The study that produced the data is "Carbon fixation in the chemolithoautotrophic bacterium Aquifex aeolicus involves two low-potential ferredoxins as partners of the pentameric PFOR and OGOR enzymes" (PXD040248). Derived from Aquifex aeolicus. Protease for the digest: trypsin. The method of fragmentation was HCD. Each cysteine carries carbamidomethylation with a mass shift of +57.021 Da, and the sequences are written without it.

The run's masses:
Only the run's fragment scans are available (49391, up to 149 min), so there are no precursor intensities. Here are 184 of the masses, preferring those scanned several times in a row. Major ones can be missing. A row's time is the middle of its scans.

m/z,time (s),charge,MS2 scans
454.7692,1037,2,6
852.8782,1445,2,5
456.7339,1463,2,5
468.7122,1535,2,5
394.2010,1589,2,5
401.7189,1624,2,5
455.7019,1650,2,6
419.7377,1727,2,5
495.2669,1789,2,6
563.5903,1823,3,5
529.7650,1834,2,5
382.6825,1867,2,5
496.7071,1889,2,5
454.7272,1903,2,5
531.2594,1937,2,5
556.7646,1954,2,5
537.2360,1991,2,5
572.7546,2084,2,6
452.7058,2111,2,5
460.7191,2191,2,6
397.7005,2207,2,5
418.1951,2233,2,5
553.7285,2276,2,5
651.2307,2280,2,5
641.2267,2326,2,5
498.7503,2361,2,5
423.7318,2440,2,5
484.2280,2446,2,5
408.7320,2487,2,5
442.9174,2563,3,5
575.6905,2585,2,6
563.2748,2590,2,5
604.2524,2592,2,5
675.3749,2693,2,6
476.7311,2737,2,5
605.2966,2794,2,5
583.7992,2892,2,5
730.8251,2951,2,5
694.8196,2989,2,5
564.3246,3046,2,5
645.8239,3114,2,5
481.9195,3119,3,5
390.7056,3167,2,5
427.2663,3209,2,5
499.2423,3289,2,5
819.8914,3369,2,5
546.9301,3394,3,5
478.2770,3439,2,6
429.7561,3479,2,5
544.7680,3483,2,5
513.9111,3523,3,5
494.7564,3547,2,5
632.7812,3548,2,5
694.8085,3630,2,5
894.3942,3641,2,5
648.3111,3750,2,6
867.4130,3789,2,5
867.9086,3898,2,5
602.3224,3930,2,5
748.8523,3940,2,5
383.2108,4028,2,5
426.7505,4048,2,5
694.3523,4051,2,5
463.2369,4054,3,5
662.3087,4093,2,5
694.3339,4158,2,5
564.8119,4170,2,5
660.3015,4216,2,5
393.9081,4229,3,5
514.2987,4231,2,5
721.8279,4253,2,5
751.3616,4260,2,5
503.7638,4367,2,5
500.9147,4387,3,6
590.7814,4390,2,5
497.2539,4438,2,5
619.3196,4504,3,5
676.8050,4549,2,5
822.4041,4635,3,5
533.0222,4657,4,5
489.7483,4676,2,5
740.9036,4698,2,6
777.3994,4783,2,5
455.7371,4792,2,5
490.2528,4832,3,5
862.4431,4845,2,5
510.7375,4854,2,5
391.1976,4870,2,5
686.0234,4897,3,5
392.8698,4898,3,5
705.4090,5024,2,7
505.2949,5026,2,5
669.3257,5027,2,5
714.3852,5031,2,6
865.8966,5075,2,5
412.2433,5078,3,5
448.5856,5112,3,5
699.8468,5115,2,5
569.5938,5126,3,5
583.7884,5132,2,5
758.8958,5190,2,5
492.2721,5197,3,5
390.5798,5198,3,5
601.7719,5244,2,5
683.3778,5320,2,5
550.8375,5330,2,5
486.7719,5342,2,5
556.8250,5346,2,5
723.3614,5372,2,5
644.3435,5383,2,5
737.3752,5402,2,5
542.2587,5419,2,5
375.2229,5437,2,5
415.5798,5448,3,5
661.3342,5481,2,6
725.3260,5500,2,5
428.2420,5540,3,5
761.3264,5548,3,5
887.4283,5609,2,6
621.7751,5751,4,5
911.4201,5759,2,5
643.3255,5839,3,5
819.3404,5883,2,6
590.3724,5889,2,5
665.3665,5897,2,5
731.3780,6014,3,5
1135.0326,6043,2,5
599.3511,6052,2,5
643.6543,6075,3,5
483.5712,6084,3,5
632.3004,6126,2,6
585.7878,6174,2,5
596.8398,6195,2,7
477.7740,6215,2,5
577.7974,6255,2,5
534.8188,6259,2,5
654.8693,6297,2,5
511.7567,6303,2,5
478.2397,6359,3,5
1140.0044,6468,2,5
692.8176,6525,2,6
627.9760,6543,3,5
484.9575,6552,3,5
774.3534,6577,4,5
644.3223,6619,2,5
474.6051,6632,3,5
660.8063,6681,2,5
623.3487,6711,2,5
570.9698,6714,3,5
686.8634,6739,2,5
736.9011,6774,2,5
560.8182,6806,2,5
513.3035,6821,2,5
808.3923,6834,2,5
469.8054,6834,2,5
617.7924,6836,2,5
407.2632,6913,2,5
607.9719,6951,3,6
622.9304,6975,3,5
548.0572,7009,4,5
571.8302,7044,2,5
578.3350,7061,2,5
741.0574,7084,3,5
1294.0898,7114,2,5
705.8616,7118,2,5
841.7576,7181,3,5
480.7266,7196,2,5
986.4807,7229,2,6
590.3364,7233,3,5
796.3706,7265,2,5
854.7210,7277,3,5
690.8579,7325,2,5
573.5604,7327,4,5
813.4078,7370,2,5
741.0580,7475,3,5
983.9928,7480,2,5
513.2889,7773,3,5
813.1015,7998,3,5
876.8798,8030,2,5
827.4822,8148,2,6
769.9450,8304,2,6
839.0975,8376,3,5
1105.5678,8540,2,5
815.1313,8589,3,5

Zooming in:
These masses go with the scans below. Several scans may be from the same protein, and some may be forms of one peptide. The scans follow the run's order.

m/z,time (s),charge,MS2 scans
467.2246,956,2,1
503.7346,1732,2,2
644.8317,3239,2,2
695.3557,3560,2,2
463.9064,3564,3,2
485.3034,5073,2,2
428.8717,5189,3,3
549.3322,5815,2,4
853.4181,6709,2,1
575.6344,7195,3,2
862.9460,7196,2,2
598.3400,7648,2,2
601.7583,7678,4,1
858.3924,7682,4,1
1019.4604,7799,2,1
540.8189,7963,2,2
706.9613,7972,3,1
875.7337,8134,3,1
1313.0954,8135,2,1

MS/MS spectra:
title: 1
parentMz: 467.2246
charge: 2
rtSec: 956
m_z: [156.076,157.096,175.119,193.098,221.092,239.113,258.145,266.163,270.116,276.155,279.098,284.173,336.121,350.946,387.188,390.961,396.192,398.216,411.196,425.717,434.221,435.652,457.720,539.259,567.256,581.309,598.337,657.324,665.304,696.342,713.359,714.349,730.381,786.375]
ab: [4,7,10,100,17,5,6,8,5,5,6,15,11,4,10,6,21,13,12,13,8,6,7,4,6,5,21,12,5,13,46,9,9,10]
Annotated peaks: 284.17 is y2+, 398.22 is y3+, 598.34 is y5+, 713.36 is y6+, 221.09 is b2+, 336.12 is b3+, 266.16 is y2-H2O+, 581.31 is y5-NH3+, 193.10 is a2+, 279.10 is int. YD
Proposed sequence: GYDSINHK
Match confidence: 95%
Protein: NADH dehydrogenase I chain G (nuoG, O66748)

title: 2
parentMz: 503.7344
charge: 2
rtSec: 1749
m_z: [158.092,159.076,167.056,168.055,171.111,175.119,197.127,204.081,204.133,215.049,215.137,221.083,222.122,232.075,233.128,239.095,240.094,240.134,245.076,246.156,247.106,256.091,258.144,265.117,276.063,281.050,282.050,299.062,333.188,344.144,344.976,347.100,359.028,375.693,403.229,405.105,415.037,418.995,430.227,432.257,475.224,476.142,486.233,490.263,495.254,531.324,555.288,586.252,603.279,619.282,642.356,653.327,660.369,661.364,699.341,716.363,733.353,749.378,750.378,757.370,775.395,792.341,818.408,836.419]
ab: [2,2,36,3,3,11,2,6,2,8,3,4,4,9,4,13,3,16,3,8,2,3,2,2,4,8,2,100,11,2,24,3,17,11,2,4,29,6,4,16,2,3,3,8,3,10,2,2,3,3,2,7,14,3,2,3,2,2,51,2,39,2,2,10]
Annotated peaks: 175.12 is y1+, 333.19 is y3+, 432.26 is y4+, 531.32 is y5+, 660.37 is y6+, 775.40 is y7+, 232.08 is b2+, 347.10 is b3+, 476.14 is b4+, 158.09 is y1-NH3+, 642.36 is y6-H2O+, 204.08 is a2+, 344.14 is int. DEV, 405.11 is int. CDE
Proposed sequence: ACDEVVGTR
Match confidence: 99%
Protein: NADH dehydrogenase I chain G (nuoG, O66748)
Probable co-eluting peptide: EKPYSIDR (2+, m/z 504.26): 258.14 is b2+, 403.23 is y3+, 490.26 is y4+, 653.33 is y5+, 750.38 is y6+

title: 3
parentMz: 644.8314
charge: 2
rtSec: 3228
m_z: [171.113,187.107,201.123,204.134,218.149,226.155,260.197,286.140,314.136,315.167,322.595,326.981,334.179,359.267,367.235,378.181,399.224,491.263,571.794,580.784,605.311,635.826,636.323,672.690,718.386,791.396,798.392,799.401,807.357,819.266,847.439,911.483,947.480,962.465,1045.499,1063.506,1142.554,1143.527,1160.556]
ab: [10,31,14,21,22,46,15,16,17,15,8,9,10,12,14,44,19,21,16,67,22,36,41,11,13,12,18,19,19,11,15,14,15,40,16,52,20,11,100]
Annotated peaks: 218.15 is y2+, 378.18 is y3+, 491.26 is y4+, 605.31 is y5+, 718.39 is y6+, 847.44 is y7+, 962.47 is y8+, 1063.51 is y9+, 1160.56 is y10+, 580.78 is y10++, 226.16 is b2+, 286.14 is b5++, 798.39 is b7+, 911.48 is b8+, 1142.55 is b10+, 201.12 is y2-NH3+, 1045.50 is y9-H2O+, 1143.53 is y10-NH3+, 635.83 is parent-H2O++, 636.32 is parent-NH3++, 314.14 is int. PTD
Proposed sequence: KPTDELNICAK
Match confidence: 99%
Protein: NADH dehydrogenase I chain G (nuoG, O66748)

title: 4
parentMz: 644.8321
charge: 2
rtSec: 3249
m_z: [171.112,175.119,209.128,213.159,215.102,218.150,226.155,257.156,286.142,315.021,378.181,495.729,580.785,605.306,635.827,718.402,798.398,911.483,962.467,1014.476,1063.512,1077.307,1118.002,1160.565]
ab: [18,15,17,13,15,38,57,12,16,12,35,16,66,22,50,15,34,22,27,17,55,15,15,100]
Same precursor as scan 3 and at about the same time. Shared peaks include that scan's y2+, y3+, y5+, y6+, y8+, y9+, y10+ and y10++.
Annotated peaks: 218.15 is y2+, 378.18 is y3+, 605.31 is y5+, 718.40 is y6+, 962.47 is y8+, 1063.51 is y9+, 1160.57 is y10+, 580.79 is y10++, 226.16 is b2+, 286.14 is b5++, 798.40 is b7+, 911.48 is b8+, 209.13 is b2-NH3+, 635.83 is parent-H2O++
Proposed sequence: KPTDELNICAK
Match confidence: 99%
Protein: NADH dehydrogenase I chain G (nuoG, O66748)

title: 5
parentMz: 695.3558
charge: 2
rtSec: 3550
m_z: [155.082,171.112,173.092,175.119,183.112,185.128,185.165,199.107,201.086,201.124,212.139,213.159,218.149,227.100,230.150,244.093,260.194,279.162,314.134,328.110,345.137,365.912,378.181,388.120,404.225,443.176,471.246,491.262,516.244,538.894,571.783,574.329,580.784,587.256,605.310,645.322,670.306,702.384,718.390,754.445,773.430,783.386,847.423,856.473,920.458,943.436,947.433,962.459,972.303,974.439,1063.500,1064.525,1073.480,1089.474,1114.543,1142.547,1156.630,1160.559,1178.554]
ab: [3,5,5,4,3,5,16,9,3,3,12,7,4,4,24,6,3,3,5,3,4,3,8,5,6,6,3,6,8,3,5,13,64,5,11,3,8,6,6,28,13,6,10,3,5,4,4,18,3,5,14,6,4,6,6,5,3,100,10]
Relative to scan 4, this peptide measures about 101.05 Da heavier. The peaks in common include scan 4's y2+, y3+, y5+, y6+, y8+, y9+, y10+ and y10++.
Annotated peaks: 218.15 is y2+, 378.18 is y3+, 491.26 is y4+, 605.31 is y5+, 718.39 is y6+, 847.42 is y7+, 962.46 is y8+, 1063.50 is y9+, 1160.56 is y10+, 580.78 is y10++, 230.15 is b2+, 201.12 is y2-NH3+, 1142.55 is y10-H2O+, 571.78 is y10-H2O++, 212.14 is b2-H2O+, 171.11 is int. PT-CO, 199.11 is int. PT, 314.13 is int. PTD, 443.18 is int. PTDE, 670.31 is int. PTDELN
Proposed sequence: TKPTDELNICAK
Match confidence: 99%
Protein: NADH dehydrogenase I chain G (nuoG, O66748)

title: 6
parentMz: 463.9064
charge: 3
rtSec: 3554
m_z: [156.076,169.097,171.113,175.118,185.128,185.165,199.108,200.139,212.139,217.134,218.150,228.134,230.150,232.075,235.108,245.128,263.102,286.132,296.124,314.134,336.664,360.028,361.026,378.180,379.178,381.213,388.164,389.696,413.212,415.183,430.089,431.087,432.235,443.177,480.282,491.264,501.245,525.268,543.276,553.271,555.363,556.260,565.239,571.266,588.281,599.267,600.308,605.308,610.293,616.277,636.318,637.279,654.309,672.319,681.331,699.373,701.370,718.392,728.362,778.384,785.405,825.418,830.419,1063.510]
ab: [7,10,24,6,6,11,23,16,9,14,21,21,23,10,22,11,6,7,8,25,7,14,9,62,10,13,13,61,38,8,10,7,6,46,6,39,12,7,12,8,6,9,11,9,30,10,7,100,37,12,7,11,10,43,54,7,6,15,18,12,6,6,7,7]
The same neutral mass as scan 5, in a different charge state and at about the same time. Shared peaks include scan 5's b2+, y2+, y3+, y4+, y5+, y6+ and y9+.
Annotated peaks: 218.15 is y2+, 378.18 is y3+, 491.26 is y4+, 605.31 is y5+, 718.39 is y6+, 1063.51 is y9+, 230.15 is b2+, 543.28 is b5+, 672.32 is b6+, 336.66 is b6++, 785.41 is b7+, 200.14 is y2-H2O+, 588.28 is y5-NH3+, 701.37 is y6-NH3+, 636.32 is y11-NH3++, 212.14 is b2-H2O+, 525.27 is b5-H2O+, 654.31 is b6-H2O+, 296.12 is int. PTD-H2O, 314.13 is int. PTD, 388.16 is int. NIC, 443.18 is int. PTDE, 556.26 is int. PTDEL
Proposed sequence: TKPTDELNICAK
Match confidence: 99%
Protein: NADH dehydrogenase I chain G (nuoG, O66748)

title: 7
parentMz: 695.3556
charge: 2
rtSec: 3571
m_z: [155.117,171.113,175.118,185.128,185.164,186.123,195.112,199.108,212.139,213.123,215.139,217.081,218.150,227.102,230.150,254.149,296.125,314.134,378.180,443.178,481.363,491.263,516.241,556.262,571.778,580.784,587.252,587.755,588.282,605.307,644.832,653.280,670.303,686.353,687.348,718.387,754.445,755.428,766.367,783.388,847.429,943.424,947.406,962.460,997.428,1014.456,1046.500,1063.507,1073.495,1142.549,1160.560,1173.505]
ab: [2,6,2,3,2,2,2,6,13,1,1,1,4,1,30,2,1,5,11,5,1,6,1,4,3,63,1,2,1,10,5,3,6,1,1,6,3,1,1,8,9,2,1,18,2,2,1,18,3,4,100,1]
The same precursor as scan 5 and at about the same time. The peaks in common include scan 5's y4+, y5+, y6+, y7+, y8+, y9+, y10+ and y10++.
Annotated peaks: 218.15 is y2+, 378.18 is y3+, 491.26 is y4+, 605.31 is y5+, 718.39 is y6+, 847.43 is y7+, 962.46 is y8+, 1063.51 is y9+, 1160.56 is y10+, 580.78 is y10++, 644.83 is y11++, 230.15 is b2+, 588.28 is y5-NH3+, 1142.55 is y10-H2O+, 571.78 is y10-H2O++, 212.14 is b2-H2O+, 213.12 is b2-NH3+, 686.35 is parent-H2O++, 171.11 is int. PT-CO, 199.11 is int. PT, 217.08 is int. TD, 296.13 is int. PTD-H2O, 314.13 is int. PTD, 443.18 is int. PTDE, 556.26 is int. PTDEL, 670.30 is int. PTDELN
Proposed sequence: TKPTDELNICAK
Match confidence: 99%
Protein: NADH dehydrogenase I chain G (nuoG, O66748)

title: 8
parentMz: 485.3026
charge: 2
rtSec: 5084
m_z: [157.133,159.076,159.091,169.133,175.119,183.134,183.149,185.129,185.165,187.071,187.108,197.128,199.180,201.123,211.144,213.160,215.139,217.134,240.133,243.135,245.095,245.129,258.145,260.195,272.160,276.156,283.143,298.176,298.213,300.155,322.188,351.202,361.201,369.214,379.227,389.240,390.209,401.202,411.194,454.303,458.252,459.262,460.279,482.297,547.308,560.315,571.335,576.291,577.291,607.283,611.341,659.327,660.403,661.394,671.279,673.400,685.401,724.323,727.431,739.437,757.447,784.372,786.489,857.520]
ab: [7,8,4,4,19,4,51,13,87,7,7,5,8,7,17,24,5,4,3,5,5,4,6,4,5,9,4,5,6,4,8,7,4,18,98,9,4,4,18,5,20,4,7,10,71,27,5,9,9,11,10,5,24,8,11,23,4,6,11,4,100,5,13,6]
Annotated peaks: 276.16 is y2+, 389.24 is y3+, 460.28 is y4+, 547.31 is y5+, 660.40 is y6+, 757.45 is y7+, 379.23 is y7++, 213.16 is b2+, 258.15 is y2-H2O+, 322.19 is y6-NH3++, 739.44 is y7-H2O+, 185.17 is a2+, 157.13 is int. AL-CO, 159.08 is int. SA, 169.13 is int. VP-CO, 183.15 is int. PI-CO, 185.13 is int. AL, 197.13 is int. VP, 201.12 is int. IS, 211.14 is int. PI, 215.14 is int. LE-CO, 243.14 is int. LE, 272.16 is int. ISA, 298.18 is int. PIS, 369.21 is int. PISA, 401.20 is int. SALE, 482.30 is int. PISAL, 611.34 is int. PISALE
Proposed sequence: IVPISALEK
Match confidence: 99%
Protein: NADH dehydrogenase I chain G (nuoG, O66748)

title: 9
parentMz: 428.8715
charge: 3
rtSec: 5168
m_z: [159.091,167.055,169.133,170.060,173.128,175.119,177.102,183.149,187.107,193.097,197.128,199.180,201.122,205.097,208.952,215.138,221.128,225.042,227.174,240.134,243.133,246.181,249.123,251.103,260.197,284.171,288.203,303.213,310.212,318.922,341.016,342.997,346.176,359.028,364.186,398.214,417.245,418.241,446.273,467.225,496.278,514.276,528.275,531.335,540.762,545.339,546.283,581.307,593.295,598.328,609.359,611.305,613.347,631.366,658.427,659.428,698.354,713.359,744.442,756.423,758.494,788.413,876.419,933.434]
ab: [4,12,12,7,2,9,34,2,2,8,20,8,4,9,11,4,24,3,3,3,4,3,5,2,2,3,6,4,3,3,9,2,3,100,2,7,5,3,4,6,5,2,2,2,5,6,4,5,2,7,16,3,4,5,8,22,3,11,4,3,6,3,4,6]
Against scan 1, the neutral mass is about 351.16 Da heavier. Shared peaks include scan 1's y2+, y3+, y5+ and y6+.
Annotated peaks: 284.17 is y2+, 398.21 is y3+, 598.33 is y5+, 713.36 is y6+, 876.42 is y7+, 933.43 is y8+, 467.23 is y8++, 540.76 is y9++, 205.10 is b2+, 581.31 is y5-NH3+, 177.10 is a2+
Proposed sequence: GFFGYDSINHK
Match confidence: 99%
Protein: NADH dehydrogenase I chain G (nuoG, O66748)

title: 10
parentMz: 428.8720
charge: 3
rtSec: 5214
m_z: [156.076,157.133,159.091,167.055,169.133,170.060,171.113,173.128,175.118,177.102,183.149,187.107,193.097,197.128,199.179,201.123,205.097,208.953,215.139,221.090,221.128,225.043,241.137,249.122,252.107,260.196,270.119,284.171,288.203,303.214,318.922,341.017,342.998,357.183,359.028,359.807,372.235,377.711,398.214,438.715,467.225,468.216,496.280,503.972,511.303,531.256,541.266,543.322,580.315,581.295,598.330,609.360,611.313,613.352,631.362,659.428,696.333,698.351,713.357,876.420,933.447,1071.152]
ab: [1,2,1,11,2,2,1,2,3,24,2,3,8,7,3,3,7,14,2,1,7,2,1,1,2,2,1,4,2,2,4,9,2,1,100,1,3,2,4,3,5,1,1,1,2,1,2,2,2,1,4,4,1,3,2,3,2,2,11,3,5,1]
Same precursor as scan 9. Shared peaks include that scan's b2+, y2+, y3+, y5+, y6+, y7+, y8+ and y8++.
Annotated peaks: 284.17 is y2+, 398.21 is y3+, 511.30 is y4+, 598.33 is y5+, 713.36 is y6+, 357.18 is y6++, 876.42 is y7+, 438.72 is y7++, 933.45 is y8+, 467.23 is y8++, 205.10 is b2+, 580.32 is y5-H2O+, 696.33 is y6-NH3+, 177.10 is a2+
Proposed sequence: GFFGYDSINHK
Match confidence: 99%
Protein: NADH dehydrogenase I chain G (nuoG, O66748)

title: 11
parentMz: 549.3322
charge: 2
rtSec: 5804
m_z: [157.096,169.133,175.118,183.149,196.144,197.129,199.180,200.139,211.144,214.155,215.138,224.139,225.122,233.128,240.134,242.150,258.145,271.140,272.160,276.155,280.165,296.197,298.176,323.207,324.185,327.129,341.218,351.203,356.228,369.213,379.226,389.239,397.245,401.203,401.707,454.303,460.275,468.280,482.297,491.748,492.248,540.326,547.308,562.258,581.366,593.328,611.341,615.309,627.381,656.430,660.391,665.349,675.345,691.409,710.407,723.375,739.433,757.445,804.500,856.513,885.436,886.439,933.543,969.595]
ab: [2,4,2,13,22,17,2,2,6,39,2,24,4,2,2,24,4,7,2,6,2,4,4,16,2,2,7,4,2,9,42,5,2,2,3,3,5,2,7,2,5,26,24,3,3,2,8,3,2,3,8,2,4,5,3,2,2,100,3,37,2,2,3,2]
Against scan 8, this peptide measures about 128.06 Da heavier. Recurring here: that scan's y2+, y3+, y4+, y5+, y6+, y7+ and y7++. Moved by the same mass: that scan's b2+ to 341.22 (b3+ here).
Annotated peaks: 276.16 is y2+, 389.24 is y3+, 460.28 is y4+, 547.31 is y5+, 660.39 is y6+, 757.45 is y7+, 379.23 is y7++, 856.51 is y8+, 969.60 is y9+, 242.15 is b2+, 341.22 is b3+, 258.15 is y2-H2O+, 739.43 is y7-H2O+, 224.14 is b2-H2O+, 225.12 is b2-NH3+, 323.21 is b3-H2O+, 691.41 is b7-H2O+, 804.50 is b8-H2O+, 933.54 is b9-H2O+, 214.16 is a2+, 540.33 is parent-H2O++, 169.13 is int. VP-CO, 183.15 is int. PI-CO, 197.13 is int. VP, 211.14 is int. PI, 272.16 is int. ISA, 280.17 is int. PIS-H2O, 298.18 is int. PIS, 369.21 is int. PISA, 397.25 is int. VPIS, 401.20 is int. SALE, 482.30 is int. PISAL, 611.34 is int. PISALE
Proposed sequence: QIVPISALEK
Match confidence: 99%
Protein: NADH dehydrogenase I chain G (nuoG, O66748)

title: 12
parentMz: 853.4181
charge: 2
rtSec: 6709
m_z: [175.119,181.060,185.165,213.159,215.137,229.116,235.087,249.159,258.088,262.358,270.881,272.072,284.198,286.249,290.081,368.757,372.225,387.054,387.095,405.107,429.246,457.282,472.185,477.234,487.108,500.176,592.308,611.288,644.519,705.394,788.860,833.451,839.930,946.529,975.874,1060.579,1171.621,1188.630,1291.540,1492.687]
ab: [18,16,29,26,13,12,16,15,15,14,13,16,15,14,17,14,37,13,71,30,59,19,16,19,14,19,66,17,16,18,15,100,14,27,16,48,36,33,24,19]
Annotated peaks: 372.23 is y3+, 429.25 is y4+, 592.31 is y5+, 705.39 is y6+, 833.45 is y8+, 946.53 is y9+, 1060.58 is y10+, 1188.63 is y11+, 290.08 is b2+, 405.11 is b3+, 1171.62 is y11-NH3+, 272.07 is b2-H2O+, 387.10 is b3-H2O+, 500.18 is b4-H2O+, 229.12 is int. DL
Proposed sequence: ECDLQNLGAIYGPQK
Match confidence: 99%
Protein: NADH dehydrogenase I chain G (nuoG, O66748)

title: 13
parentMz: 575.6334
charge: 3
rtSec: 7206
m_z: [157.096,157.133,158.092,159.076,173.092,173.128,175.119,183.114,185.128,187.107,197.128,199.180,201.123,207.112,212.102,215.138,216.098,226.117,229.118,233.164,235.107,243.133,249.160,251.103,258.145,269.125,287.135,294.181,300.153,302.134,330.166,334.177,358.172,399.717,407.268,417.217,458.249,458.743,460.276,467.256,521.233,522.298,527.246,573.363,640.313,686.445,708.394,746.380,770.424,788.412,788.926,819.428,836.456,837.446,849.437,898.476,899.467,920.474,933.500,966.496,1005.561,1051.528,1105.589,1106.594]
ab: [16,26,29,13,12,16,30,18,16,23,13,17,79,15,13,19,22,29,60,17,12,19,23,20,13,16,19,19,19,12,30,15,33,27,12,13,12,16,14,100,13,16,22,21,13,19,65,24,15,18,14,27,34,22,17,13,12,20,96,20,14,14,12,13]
Annotated peaks: 294.18 is y2+, 407.27 is y3+, 522.30 is y4+, 708.39 is y6+, 836.46 is y7+, 933.50 is y8+, 467.26 is y8++, 1105.59 is y10+, 159.08 is b2+, 287.14 is b3+, 358.17 is b4+, 521.23 is b5+, 819.43 is y7-NH3+, 458.25 is y8-H2O++, 458.74 is y8-NH3++, 269.13 is b3-H2O+, 302.13 is int. SVD, 334.18 is int. AYV, 527.25 is int. PQSVD, 1106.59 is y10+ isotope
Proposed sequence: ASQAYVTAPQSVDLFK
Match confidence: 99%
Protein: NADH dehydrogenase I chain G (nuoG, O66748)

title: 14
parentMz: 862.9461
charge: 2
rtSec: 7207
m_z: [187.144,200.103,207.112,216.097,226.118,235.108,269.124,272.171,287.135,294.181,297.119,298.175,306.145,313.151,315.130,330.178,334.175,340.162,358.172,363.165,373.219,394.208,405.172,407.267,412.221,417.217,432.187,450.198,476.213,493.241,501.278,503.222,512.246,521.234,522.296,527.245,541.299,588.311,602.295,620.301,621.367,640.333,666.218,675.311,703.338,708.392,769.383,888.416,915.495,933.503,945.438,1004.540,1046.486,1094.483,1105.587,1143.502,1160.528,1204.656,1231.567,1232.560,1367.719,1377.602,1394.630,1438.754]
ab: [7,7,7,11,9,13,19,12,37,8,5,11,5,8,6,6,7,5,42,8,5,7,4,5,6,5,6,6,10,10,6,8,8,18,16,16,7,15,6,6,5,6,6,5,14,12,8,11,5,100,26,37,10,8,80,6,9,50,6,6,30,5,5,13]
Same neutral mass as scan 13, at another charge and at about the same time. Shared peaks include that scan's b4+, b5+, y2+, y3+, y4+, y6+, y8+ and y10+.
Annotated peaks: 294.18 is y2+, 407.27 is y3+, 522.30 is y4+, 708.39 is y6+, 933.50 is y8+, 1004.54 is y9+, 1105.59 is y10+, 1204.66 is y11+, 1367.72 is y12+, 1438.75 is y13+, 287.14 is b3+, 358.17 is b4+, 521.23 is b5+, 620.30 is b6+, 915.50 is y8-H2O+, 269.12 is b3-H2O+, 340.16 is b4-H2O+, 503.22 is b5-H2O+, 602.30 is b6-H2O+, 703.34 is b7-H2O+, 330.18 is a4+, 493.24 is a5+, 200.10 is int. QA, 207.11 is int. AY-CO, 216.10 is int. SQ, 226.12 is int. PQ, 235.11 is int. AY, 313.15 is int. PQS, 334.18 is int. AYV, 363.17 is int. QAY, 412.22 is int. PQSV, 450.20 is int. SQAY, 527.25 is int. PQSVD, 640.33 is int. PQSVDL
Proposed sequence: ASQAYVTAPQSVDLFK
Match confidence: 99%
Protein: NADH dehydrogenase I chain G (nuoG, O66748)
Probable co-eluting peptide: ITTICFDNEVYANTGGQDSGATPR (3+, m/z 863.06): 272.17 is y2+, 373.22 is y3+, 501.28 is y5+, 588.31 is y6+, 888.42 is y9+, 945.44 is y10+, 1046.49 is y11+, 1094.48 is b9+, 1160.53 is y12+, 1231.57 is y13+, 1394.63 is y14+

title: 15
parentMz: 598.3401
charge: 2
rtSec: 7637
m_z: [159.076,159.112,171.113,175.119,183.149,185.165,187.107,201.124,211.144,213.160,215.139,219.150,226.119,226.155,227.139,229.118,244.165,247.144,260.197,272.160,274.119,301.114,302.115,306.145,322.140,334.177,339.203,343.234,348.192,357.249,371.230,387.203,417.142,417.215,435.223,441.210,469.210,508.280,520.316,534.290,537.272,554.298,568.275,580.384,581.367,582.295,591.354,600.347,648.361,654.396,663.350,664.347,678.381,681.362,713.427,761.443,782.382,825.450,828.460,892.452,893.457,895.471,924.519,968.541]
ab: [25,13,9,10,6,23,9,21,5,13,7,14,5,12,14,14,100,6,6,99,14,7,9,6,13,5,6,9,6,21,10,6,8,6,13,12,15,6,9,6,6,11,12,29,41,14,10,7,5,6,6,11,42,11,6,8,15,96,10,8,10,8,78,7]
Annotated peaks: 244.17 is y2+, 357.25 is y3+, 520.32 is y4+, 591.35 is y5+, 678.38 is y6+, 825.45 is y7+, 924.52 is y8+, 159.08 is b2+, 272.16 is b3+, 371.23 is b4+, 226.16 is y2-H2O+, 227.14 is y2-NH3+, 343.23 is a4+, 171.11 is int. GI, 183.15 is int. LP-CO, 185.17 is int. IV-CO, 211.14 is int. LP, 213.16 is int. IV, 219.15 is int. VF-CO, 247.14 is int. VF, 306.15 is int. FSA, 322.14 is int. SAY, 334.18 is int. VFS, 348.19 is int. AYL, 435.22 is int. SAYL, 469.21 is int. FSAY
Proposed sequence: TGIVFSAYLPK
Match confidence: 99%
Protein: NADH dehydrogenase I chain G (nuoG, O66748)

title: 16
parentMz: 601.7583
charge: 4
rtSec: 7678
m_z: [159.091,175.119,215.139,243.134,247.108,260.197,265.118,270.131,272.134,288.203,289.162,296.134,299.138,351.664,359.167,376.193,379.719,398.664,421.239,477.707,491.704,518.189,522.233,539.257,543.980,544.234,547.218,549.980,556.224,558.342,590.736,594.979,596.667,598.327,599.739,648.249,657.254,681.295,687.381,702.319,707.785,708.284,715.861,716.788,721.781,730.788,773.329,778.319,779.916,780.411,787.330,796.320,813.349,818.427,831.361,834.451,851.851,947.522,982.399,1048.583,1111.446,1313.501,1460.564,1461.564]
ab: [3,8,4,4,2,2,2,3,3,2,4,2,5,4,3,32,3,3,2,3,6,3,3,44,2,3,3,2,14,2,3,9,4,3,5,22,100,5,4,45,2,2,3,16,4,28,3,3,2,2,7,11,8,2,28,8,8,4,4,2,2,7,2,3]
Annotated peaks: 175.12 is y1+, 289.16 is y2+, 376.19 is y3+, 539.26 is y4+, 270.13 is y4++, 702.32 is y5+, 351.66 is y5++, 831.36 is y6+, 544.23 is b4+, 681.30 is b5+, 796.32 is b6+, 398.66 is b6++, 982.40 is b7+, 491.70 is b7++, 1111.45 is b8+, 556.22 is b8++, 599.74 is b9++, 1313.50 is b10+, 657.25 is b10++, 1460.56 is b11+, 730.79 is b11++, 787.33 is b12++, 851.85 is b13++, 272.13 is y2-NH3+, 359.17 is y3-NH3+, 522.23 is y4-NH3+, 813.35 is y6-H2O+, 547.22 is b8-H2O++, 590.74 is b9-H2O++, 648.25 is b10-H2O++, 721.78 is b11-H2O++, 215.14 is int. LE-CO, 243.13 is int. LE, 518.19 is int. DWES, 159.09 is immonium W, 1461.56 is b11+ isotope
Proposed sequence: EREEHDWESDFLEYYSNR
Match confidence: 99%
Protein: NADH dehydrogenase I chain G (nuoG, O66748)

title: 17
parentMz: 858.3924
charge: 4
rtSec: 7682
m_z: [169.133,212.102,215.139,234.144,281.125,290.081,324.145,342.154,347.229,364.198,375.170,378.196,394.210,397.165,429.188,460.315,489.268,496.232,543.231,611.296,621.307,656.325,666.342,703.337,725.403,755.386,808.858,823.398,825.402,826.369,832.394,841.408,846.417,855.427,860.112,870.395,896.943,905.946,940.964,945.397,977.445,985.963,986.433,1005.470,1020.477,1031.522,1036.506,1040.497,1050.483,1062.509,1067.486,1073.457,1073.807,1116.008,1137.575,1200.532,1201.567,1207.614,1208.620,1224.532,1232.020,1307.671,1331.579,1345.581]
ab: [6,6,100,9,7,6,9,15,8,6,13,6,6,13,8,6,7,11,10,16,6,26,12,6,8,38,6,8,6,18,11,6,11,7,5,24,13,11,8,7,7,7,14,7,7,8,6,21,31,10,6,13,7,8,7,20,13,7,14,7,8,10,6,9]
Annotated peaks: 215.14 is y2+, 375.17 is y3+, 611.30 is y5+, 870.40 is y7+, 1040.50 is y9+, 1200.53 is y10+, 1331.58 is y11+, 342.15 is b3+, 429.19 is b4+, 543.23 is b5+, 656.33 is b6+, 755.39 is b7+, 378.20 is b7++, 855.43 is b16++, 905.95 is b17++, 985.96 is b18++, 1050.48 is b19++, 1116.01 is b20++, 1224.53 is b22++, 986.43 is b26+++, 324.15 is b3-H2O+, 846.42 is b16-H2O++, 896.94 is b17-H2O++, 977.45 is b18-NH3++, 290.08 is int. CE, 397.17 is int. CVH, 496.23 is int. CVHV
Proposed sequence: GFHSNIVPAVRPMDTSTCEMCGICVHVCPV
Match confidence: 90%
Protein: NADH dehydrogenase I chain G (nuoG, O66748)

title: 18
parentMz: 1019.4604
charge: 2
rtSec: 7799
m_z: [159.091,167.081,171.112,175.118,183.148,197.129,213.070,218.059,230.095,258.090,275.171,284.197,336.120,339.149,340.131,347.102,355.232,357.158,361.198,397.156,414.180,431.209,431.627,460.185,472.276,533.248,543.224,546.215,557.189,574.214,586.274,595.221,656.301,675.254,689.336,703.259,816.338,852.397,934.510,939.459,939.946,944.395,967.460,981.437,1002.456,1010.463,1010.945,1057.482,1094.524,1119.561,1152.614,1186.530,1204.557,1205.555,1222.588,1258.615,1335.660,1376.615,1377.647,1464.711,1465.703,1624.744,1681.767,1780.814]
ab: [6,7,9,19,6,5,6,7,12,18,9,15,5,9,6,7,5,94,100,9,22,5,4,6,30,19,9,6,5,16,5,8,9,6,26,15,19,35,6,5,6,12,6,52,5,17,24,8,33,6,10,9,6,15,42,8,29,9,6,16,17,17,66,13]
Annotated peaks: 175.12 is y1+, 361.20 is y2+, 533.25 is y4+, 689.34 is y6+, 852.40 is y7+, 981.44 is y8+, 1094.52 is y9+, 1222.59 is y10+, 1335.66 is y11+, 1464.71 is y12+, 1624.74 is y13+, 1681.77 is y14+, 1780.81 is y15+, 939.46 is y16++, 258.09 is b2+, 357.16 is b3+, 414.18 is b4+, 574.21 is b5+, 703.26 is b6+, 816.34 is b7+, 944.40 is b8+, 1057.48 is b9+, 1186.53 is b10+, 1204.56 is y10-H2O+, 1205.56 is y10-NH3+, 339.15 is b3-H2O+, 230.10 is a2+, 546.22 is a5+, 675.25 is a6+, 1010.46 is parent-H2O++, 1010.95 is parent-NH3++, 197.13 is int. PV, 218.06 is int. GC, 347.10 is int. GCE, 355.23 is int. IQI, 460.19 is int. GCEI, 543.22 is int. PVGCE, 159.09 is immonium W, 1465.70 is y12+ isotope
Proposed sequence: CPVGCEIQIEYGVGDWR
Match confidence: 99%
Protein: NADH dehydrogenase I chain G (nuoG, O66748)

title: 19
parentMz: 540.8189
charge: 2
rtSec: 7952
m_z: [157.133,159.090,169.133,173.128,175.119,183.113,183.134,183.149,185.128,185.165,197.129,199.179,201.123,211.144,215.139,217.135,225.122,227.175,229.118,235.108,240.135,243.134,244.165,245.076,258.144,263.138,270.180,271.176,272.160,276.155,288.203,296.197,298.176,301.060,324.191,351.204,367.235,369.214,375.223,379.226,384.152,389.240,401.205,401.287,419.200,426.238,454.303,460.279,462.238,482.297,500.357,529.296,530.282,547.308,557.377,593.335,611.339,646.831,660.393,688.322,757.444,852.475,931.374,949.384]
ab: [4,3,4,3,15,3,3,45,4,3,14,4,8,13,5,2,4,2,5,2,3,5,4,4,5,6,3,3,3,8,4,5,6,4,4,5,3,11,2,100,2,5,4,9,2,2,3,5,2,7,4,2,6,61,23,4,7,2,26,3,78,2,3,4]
Relative to scan 11, the neutral mass is about 17.03 Da lighter. Recurring here: scan 11's y2+, y3+, y4+, y5+, y6+, y7+ and y7++. Moved by the same mass: that scan's b2+ to 225.12, b3+ to 324.19.
Annotated peaks: 276.16 is y2+, 389.24 is y3+, 460.28 is y4+, 547.31 is y5+, 660.39 is y6+, 757.44 is y7+, 379.23 is y7++, 225.12 is b2+, 324.19 is b3+, 258.14 is y2-H2O+, 529.30 is y5-H2O+, 530.28 is y5-NH3+, 197.13 is a2+, 296.20 is a3+, 157.13 is int. AL-CO, 173.13 is int. IS-CO, 183.11 is int. IS-H2O, 183.15 is int. PI-CO, 185.13 is int. AL, 201.12 is int. IS, 211.14 is int. PI, 215.14 is int. LE-CO, 243.13 is int. LE, 272.16 is int. ISA, 298.18 is int. PIS, 369.21 is int. PISA, 401.21 is int. SALE, 482.30 is int. PISAL, 611.34 is int. PISALE
Proposed sequence: [Gln->pyro-Glu]-QIVPISALEK
Match confidence: 99%
Protein: NADH dehydrogenase I chain G (nuoG, O66748)

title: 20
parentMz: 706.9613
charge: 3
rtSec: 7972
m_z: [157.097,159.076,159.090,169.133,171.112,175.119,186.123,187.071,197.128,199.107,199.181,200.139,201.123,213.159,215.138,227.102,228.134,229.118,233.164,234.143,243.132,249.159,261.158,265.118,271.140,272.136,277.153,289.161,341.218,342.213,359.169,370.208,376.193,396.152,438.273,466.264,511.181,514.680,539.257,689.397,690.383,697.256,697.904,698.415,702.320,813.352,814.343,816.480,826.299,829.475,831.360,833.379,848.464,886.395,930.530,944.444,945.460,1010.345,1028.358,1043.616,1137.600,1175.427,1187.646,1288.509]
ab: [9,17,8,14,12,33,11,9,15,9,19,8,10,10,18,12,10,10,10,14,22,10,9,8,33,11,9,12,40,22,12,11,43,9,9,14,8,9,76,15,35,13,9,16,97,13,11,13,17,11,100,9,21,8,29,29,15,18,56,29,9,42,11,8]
Relative to scan 16, the neutral mass is about 285.14 Da lighter. The peaks in common include that scan's y1+, y2+, y3+, y4+, y5+ and y6+. Moved by the same mass: scan 16's b5+ to 396.15 (b3+ here), b6+ to 511.18 (b4+ here), b7+ to 697.26 (b5+ here), b8+ to 826.30 (b6+ here), b10+ to 1028.36 (b8+ here).
Annotated peaks: 175.12 is y1+, 289.16 is y2+, 376.19 is y3+, 539.26 is y4+, 702.32 is y5+, 831.36 is y6+, 944.44 is y7+, 396.15 is b3+, 511.18 is b4+, 697.26 is b5+, 826.30 is b6+, 1028.36 is b8+, 514.68 is b8++, 1175.43 is b9+, 1288.51 is b10+, 272.14 is y2-NH3+, 359.17 is y3-NH3+, 813.35 is y6-H2O+, 814.34 is y6-NH3+, 1010.35 is b8-H2O+, 215.14 is int. LE-CO, 233.16 is int. FL-CO, 243.13 is int. LE, 261.16 is int. FL, 159.09 is immonium W
Proposed sequence: EEHDWESDFLEYYSNR
Match confidence: 99%
Protein: NADH dehydrogenase I chain G (nuoG, O66748)

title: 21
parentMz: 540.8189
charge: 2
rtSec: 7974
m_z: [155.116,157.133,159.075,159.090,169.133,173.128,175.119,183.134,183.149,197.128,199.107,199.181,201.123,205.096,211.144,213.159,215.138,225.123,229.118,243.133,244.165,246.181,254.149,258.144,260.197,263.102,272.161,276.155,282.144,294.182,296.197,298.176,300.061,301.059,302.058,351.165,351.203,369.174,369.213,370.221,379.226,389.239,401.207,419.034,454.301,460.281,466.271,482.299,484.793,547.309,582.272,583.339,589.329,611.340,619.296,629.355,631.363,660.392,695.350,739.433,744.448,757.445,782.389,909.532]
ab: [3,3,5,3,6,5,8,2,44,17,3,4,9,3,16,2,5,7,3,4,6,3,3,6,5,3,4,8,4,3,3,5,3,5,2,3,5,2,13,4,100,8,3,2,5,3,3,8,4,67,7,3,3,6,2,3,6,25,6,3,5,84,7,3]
Same precursor as scan 19 and at about the same time. Recurring here: that scan's b2+, y2+, y3+, y4+, y5+, y6+, y7+ and y7++.
Annotated peaks: 276.16 is y2+, 389.24 is y3+, 460.28 is y4+, 547.31 is y5+, 660.39 is y6+, 757.45 is y7+, 379.23 is y7++, 225.12 is b2+, 258.14 is y2-H2O+, 739.43 is y7-H2O+, 370.22 is y7-H2O++, 197.13 is a2+, 296.20 is a3+, 159.08 is int. SA, 173.13 is int. IS-CO, 183.15 is int. PI-CO, 201.12 is int. IS, 211.14 is int. PI, 213.16 is int. IV, 215.14 is int. LE-CO, 243.13 is int. LE, 254.15 is int. ISA-H2O, 272.16 is int. ISA, 298.18 is int. PIS, 369.21 is int. PISA, 482.30 is int. PISAL, 611.34 is int. PISALE
Proposed sequence: [Gln->pyro-Glu]-QIVPISALEK
Match confidence: 99%
Protein: NADH dehydrogenase I chain G (nuoG, O66748)

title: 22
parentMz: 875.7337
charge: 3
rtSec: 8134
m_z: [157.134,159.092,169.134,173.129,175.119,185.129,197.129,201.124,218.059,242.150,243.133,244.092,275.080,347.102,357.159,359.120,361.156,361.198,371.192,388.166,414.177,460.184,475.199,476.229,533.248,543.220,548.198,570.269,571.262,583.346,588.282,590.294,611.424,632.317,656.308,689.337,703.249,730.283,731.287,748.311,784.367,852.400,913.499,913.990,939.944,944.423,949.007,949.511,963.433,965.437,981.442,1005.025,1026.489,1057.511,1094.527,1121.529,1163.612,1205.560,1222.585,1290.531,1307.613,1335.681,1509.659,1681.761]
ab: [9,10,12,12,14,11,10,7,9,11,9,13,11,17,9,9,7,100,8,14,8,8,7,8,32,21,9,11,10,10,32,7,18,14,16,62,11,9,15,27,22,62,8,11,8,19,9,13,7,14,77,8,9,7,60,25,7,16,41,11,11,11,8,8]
Against scan 18, the neutral mass is about 587.27 Da heavier. Recurring here: scan 18's y4+, y6+, y7+, y8+, y9+, y10+, y11+ and y14+. Moved by the same mass: scan 18's b3+ to 944.42 (b8+ here), b6+ to 1290.53 (b11+ here).
Annotated peaks: 175.12 is y1+, 361.20 is y2+, 476.23 is y3+, 533.25 is y4+, 632.32 is y5+, 689.34 is y6+, 852.40 is y7+, 981.44 is y8+, 1094.53 is y9+, 1222.59 is y10+, 1335.68 is y11+, 1681.76 is y14+, 201.12 is b2+, 361.16 is b3+, 475.20 is b4+, 588.28 is b5+, 748.31 is b6+, 944.42 is b8+, 1290.53 is b11+, 963.43 is y8-H2O+, 1205.56 is y10-NH3+, 570.27 is b5-H2O+, 571.26 is b5-NH3+, 731.29 is b6-NH3+, 173.13 is a2+, 169.13 is int. PV-CO, 197.13 is int. PV, 218.06 is int. GC, 242.15 is int. IQ, 243.13 is int. EI, 275.08 is int. CN, 347.10 is int. GCE, 357.16 is int. CPV, 371.19 is int. EIQ, 388.17 is int. CNL, 460.18 is int. GCEI, 543.22 is int. PVGCE, 548.20 is int. CNLC, 656.31 is int. PVGCEI, 159.09 is immonium W
Proposed sequence: TVCNLCPVGCEIQIEYGVGDWR
Match confidence: 99%
Protein: NADH dehydrogenase I chain G (nuoG, O66748)

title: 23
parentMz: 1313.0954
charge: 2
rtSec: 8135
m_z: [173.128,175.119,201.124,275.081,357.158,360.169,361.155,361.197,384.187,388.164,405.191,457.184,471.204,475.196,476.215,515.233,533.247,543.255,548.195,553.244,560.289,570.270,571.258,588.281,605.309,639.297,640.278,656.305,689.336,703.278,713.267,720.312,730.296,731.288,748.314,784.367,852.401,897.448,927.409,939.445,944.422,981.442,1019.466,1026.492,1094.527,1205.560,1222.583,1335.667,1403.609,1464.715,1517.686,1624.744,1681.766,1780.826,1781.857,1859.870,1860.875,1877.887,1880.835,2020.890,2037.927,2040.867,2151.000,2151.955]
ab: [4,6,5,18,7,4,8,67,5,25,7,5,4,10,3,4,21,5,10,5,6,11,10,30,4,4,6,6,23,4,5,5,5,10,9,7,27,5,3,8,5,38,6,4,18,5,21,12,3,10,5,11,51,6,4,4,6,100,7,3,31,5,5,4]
The same neutral mass as scan 22, in a different charge state and at about the same time. The peaks in common include that scan's y4+, y6+, y7+, y8+, y9+, y10+, y11+ and y14+.
Annotated peaks: 175.12 is y1+, 361.20 is y2+, 533.25 is y4+, 689.34 is y6+, 852.40 is y7+, 981.44 is y8+, 1094.53 is y9+, 1222.58 is y10+, 1335.67 is y11+, 1464.72 is y12+, 1624.74 is y13+, 1681.77 is y14+, 1780.83 is y15+, 1877.89 is y16+, 939.45 is y16++, 2037.93 is y17+, 1019.47 is y17++, 2151.00 is y18+, 201.12 is b2+, 361.16 is b3+, 475.20 is b4+, 588.28 is b5+, 748.31 is b6+, 1403.61 is b12+, 515.23 is y4-H2O+, 1205.56 is y10-NH3+, 1859.87 is y16-H2O+, 1860.88 is y16-NH3+, 2020.89 is y17-NH3+, 457.18 is b4-H2O+, 570.27 is b5-H2O+, 571.26 is b5-NH3+, 730.30 is b6-H2O+, 731.29 is b6-NH3+, 927.41 is b8-NH3+, 173.13 is a2+, 560.29 is a5+, 720.31 is a6+, 275.08 is int. CN, 357.16 is int. CPV, 388.16 is int. CNL, 548.20 is int. CNLC, 656.31 is int. PVGCEI
Proposed sequence: TVCNLCPVGCEIQIEYGVGDWR
Match confidence: 99%
Protein: NADH dehydrogenase I chain G (nuoG, O66748)

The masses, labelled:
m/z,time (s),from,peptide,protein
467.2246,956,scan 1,GYDSINHK,nuoG
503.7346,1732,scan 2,ACDEVVGTR,nuoG
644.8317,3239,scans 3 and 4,KPTDELNICAK,nuoG
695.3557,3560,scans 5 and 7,TKPTDELNICAK,nuoG
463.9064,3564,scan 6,TKPTDELNICAK,nuoG
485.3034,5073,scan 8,IVPISALEK,nuoG
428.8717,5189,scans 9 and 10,GFFGYDSINHK,nuoG
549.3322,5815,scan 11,QIVPISALEK,nuoG
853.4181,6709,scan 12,ECDLQNLGAIYGPQK,nuoG
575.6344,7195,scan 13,ASQAYVTAPQSVDLFK,nuoG
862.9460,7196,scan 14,ASQAYVTAPQSVDLFK,nuoG
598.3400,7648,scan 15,TGIVFSAYLPK,nuoG
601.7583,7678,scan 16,EREEHDWESDFLEYYSNR,nuoG
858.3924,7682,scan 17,GFHSNIVPAVRPMDTSTCEMCGICVHVCPV,nuoG
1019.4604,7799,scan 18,CPVGCEIQIEYGVGDWR,nuoG
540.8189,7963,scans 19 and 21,[Gln->pyro-Glu]-QIVPISALEK,nuoG
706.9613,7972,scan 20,EEHDWESDFLEYYSNR,nuoG
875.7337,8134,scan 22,TVCNLCPVGCEIQIEYGVGDWR,nuoG
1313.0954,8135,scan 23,TVCNLCPVGCEIQIEYGVGDWR,nuoG

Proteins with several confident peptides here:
- Scans 1, 2, 3, 4, 5, 6, 7, 8, 9, 10, 11, 12, 13, 14, 15, 16, 17, 18, 19, 20, 21, 22 and 23: 15 peptides of NADH dehydrogenase I chain G (nuoG, O66748). These scans cover residues 111-153, 163-171, 179-208, 230-251, 259-281, 313-323 and 335-350 of its 632 residues.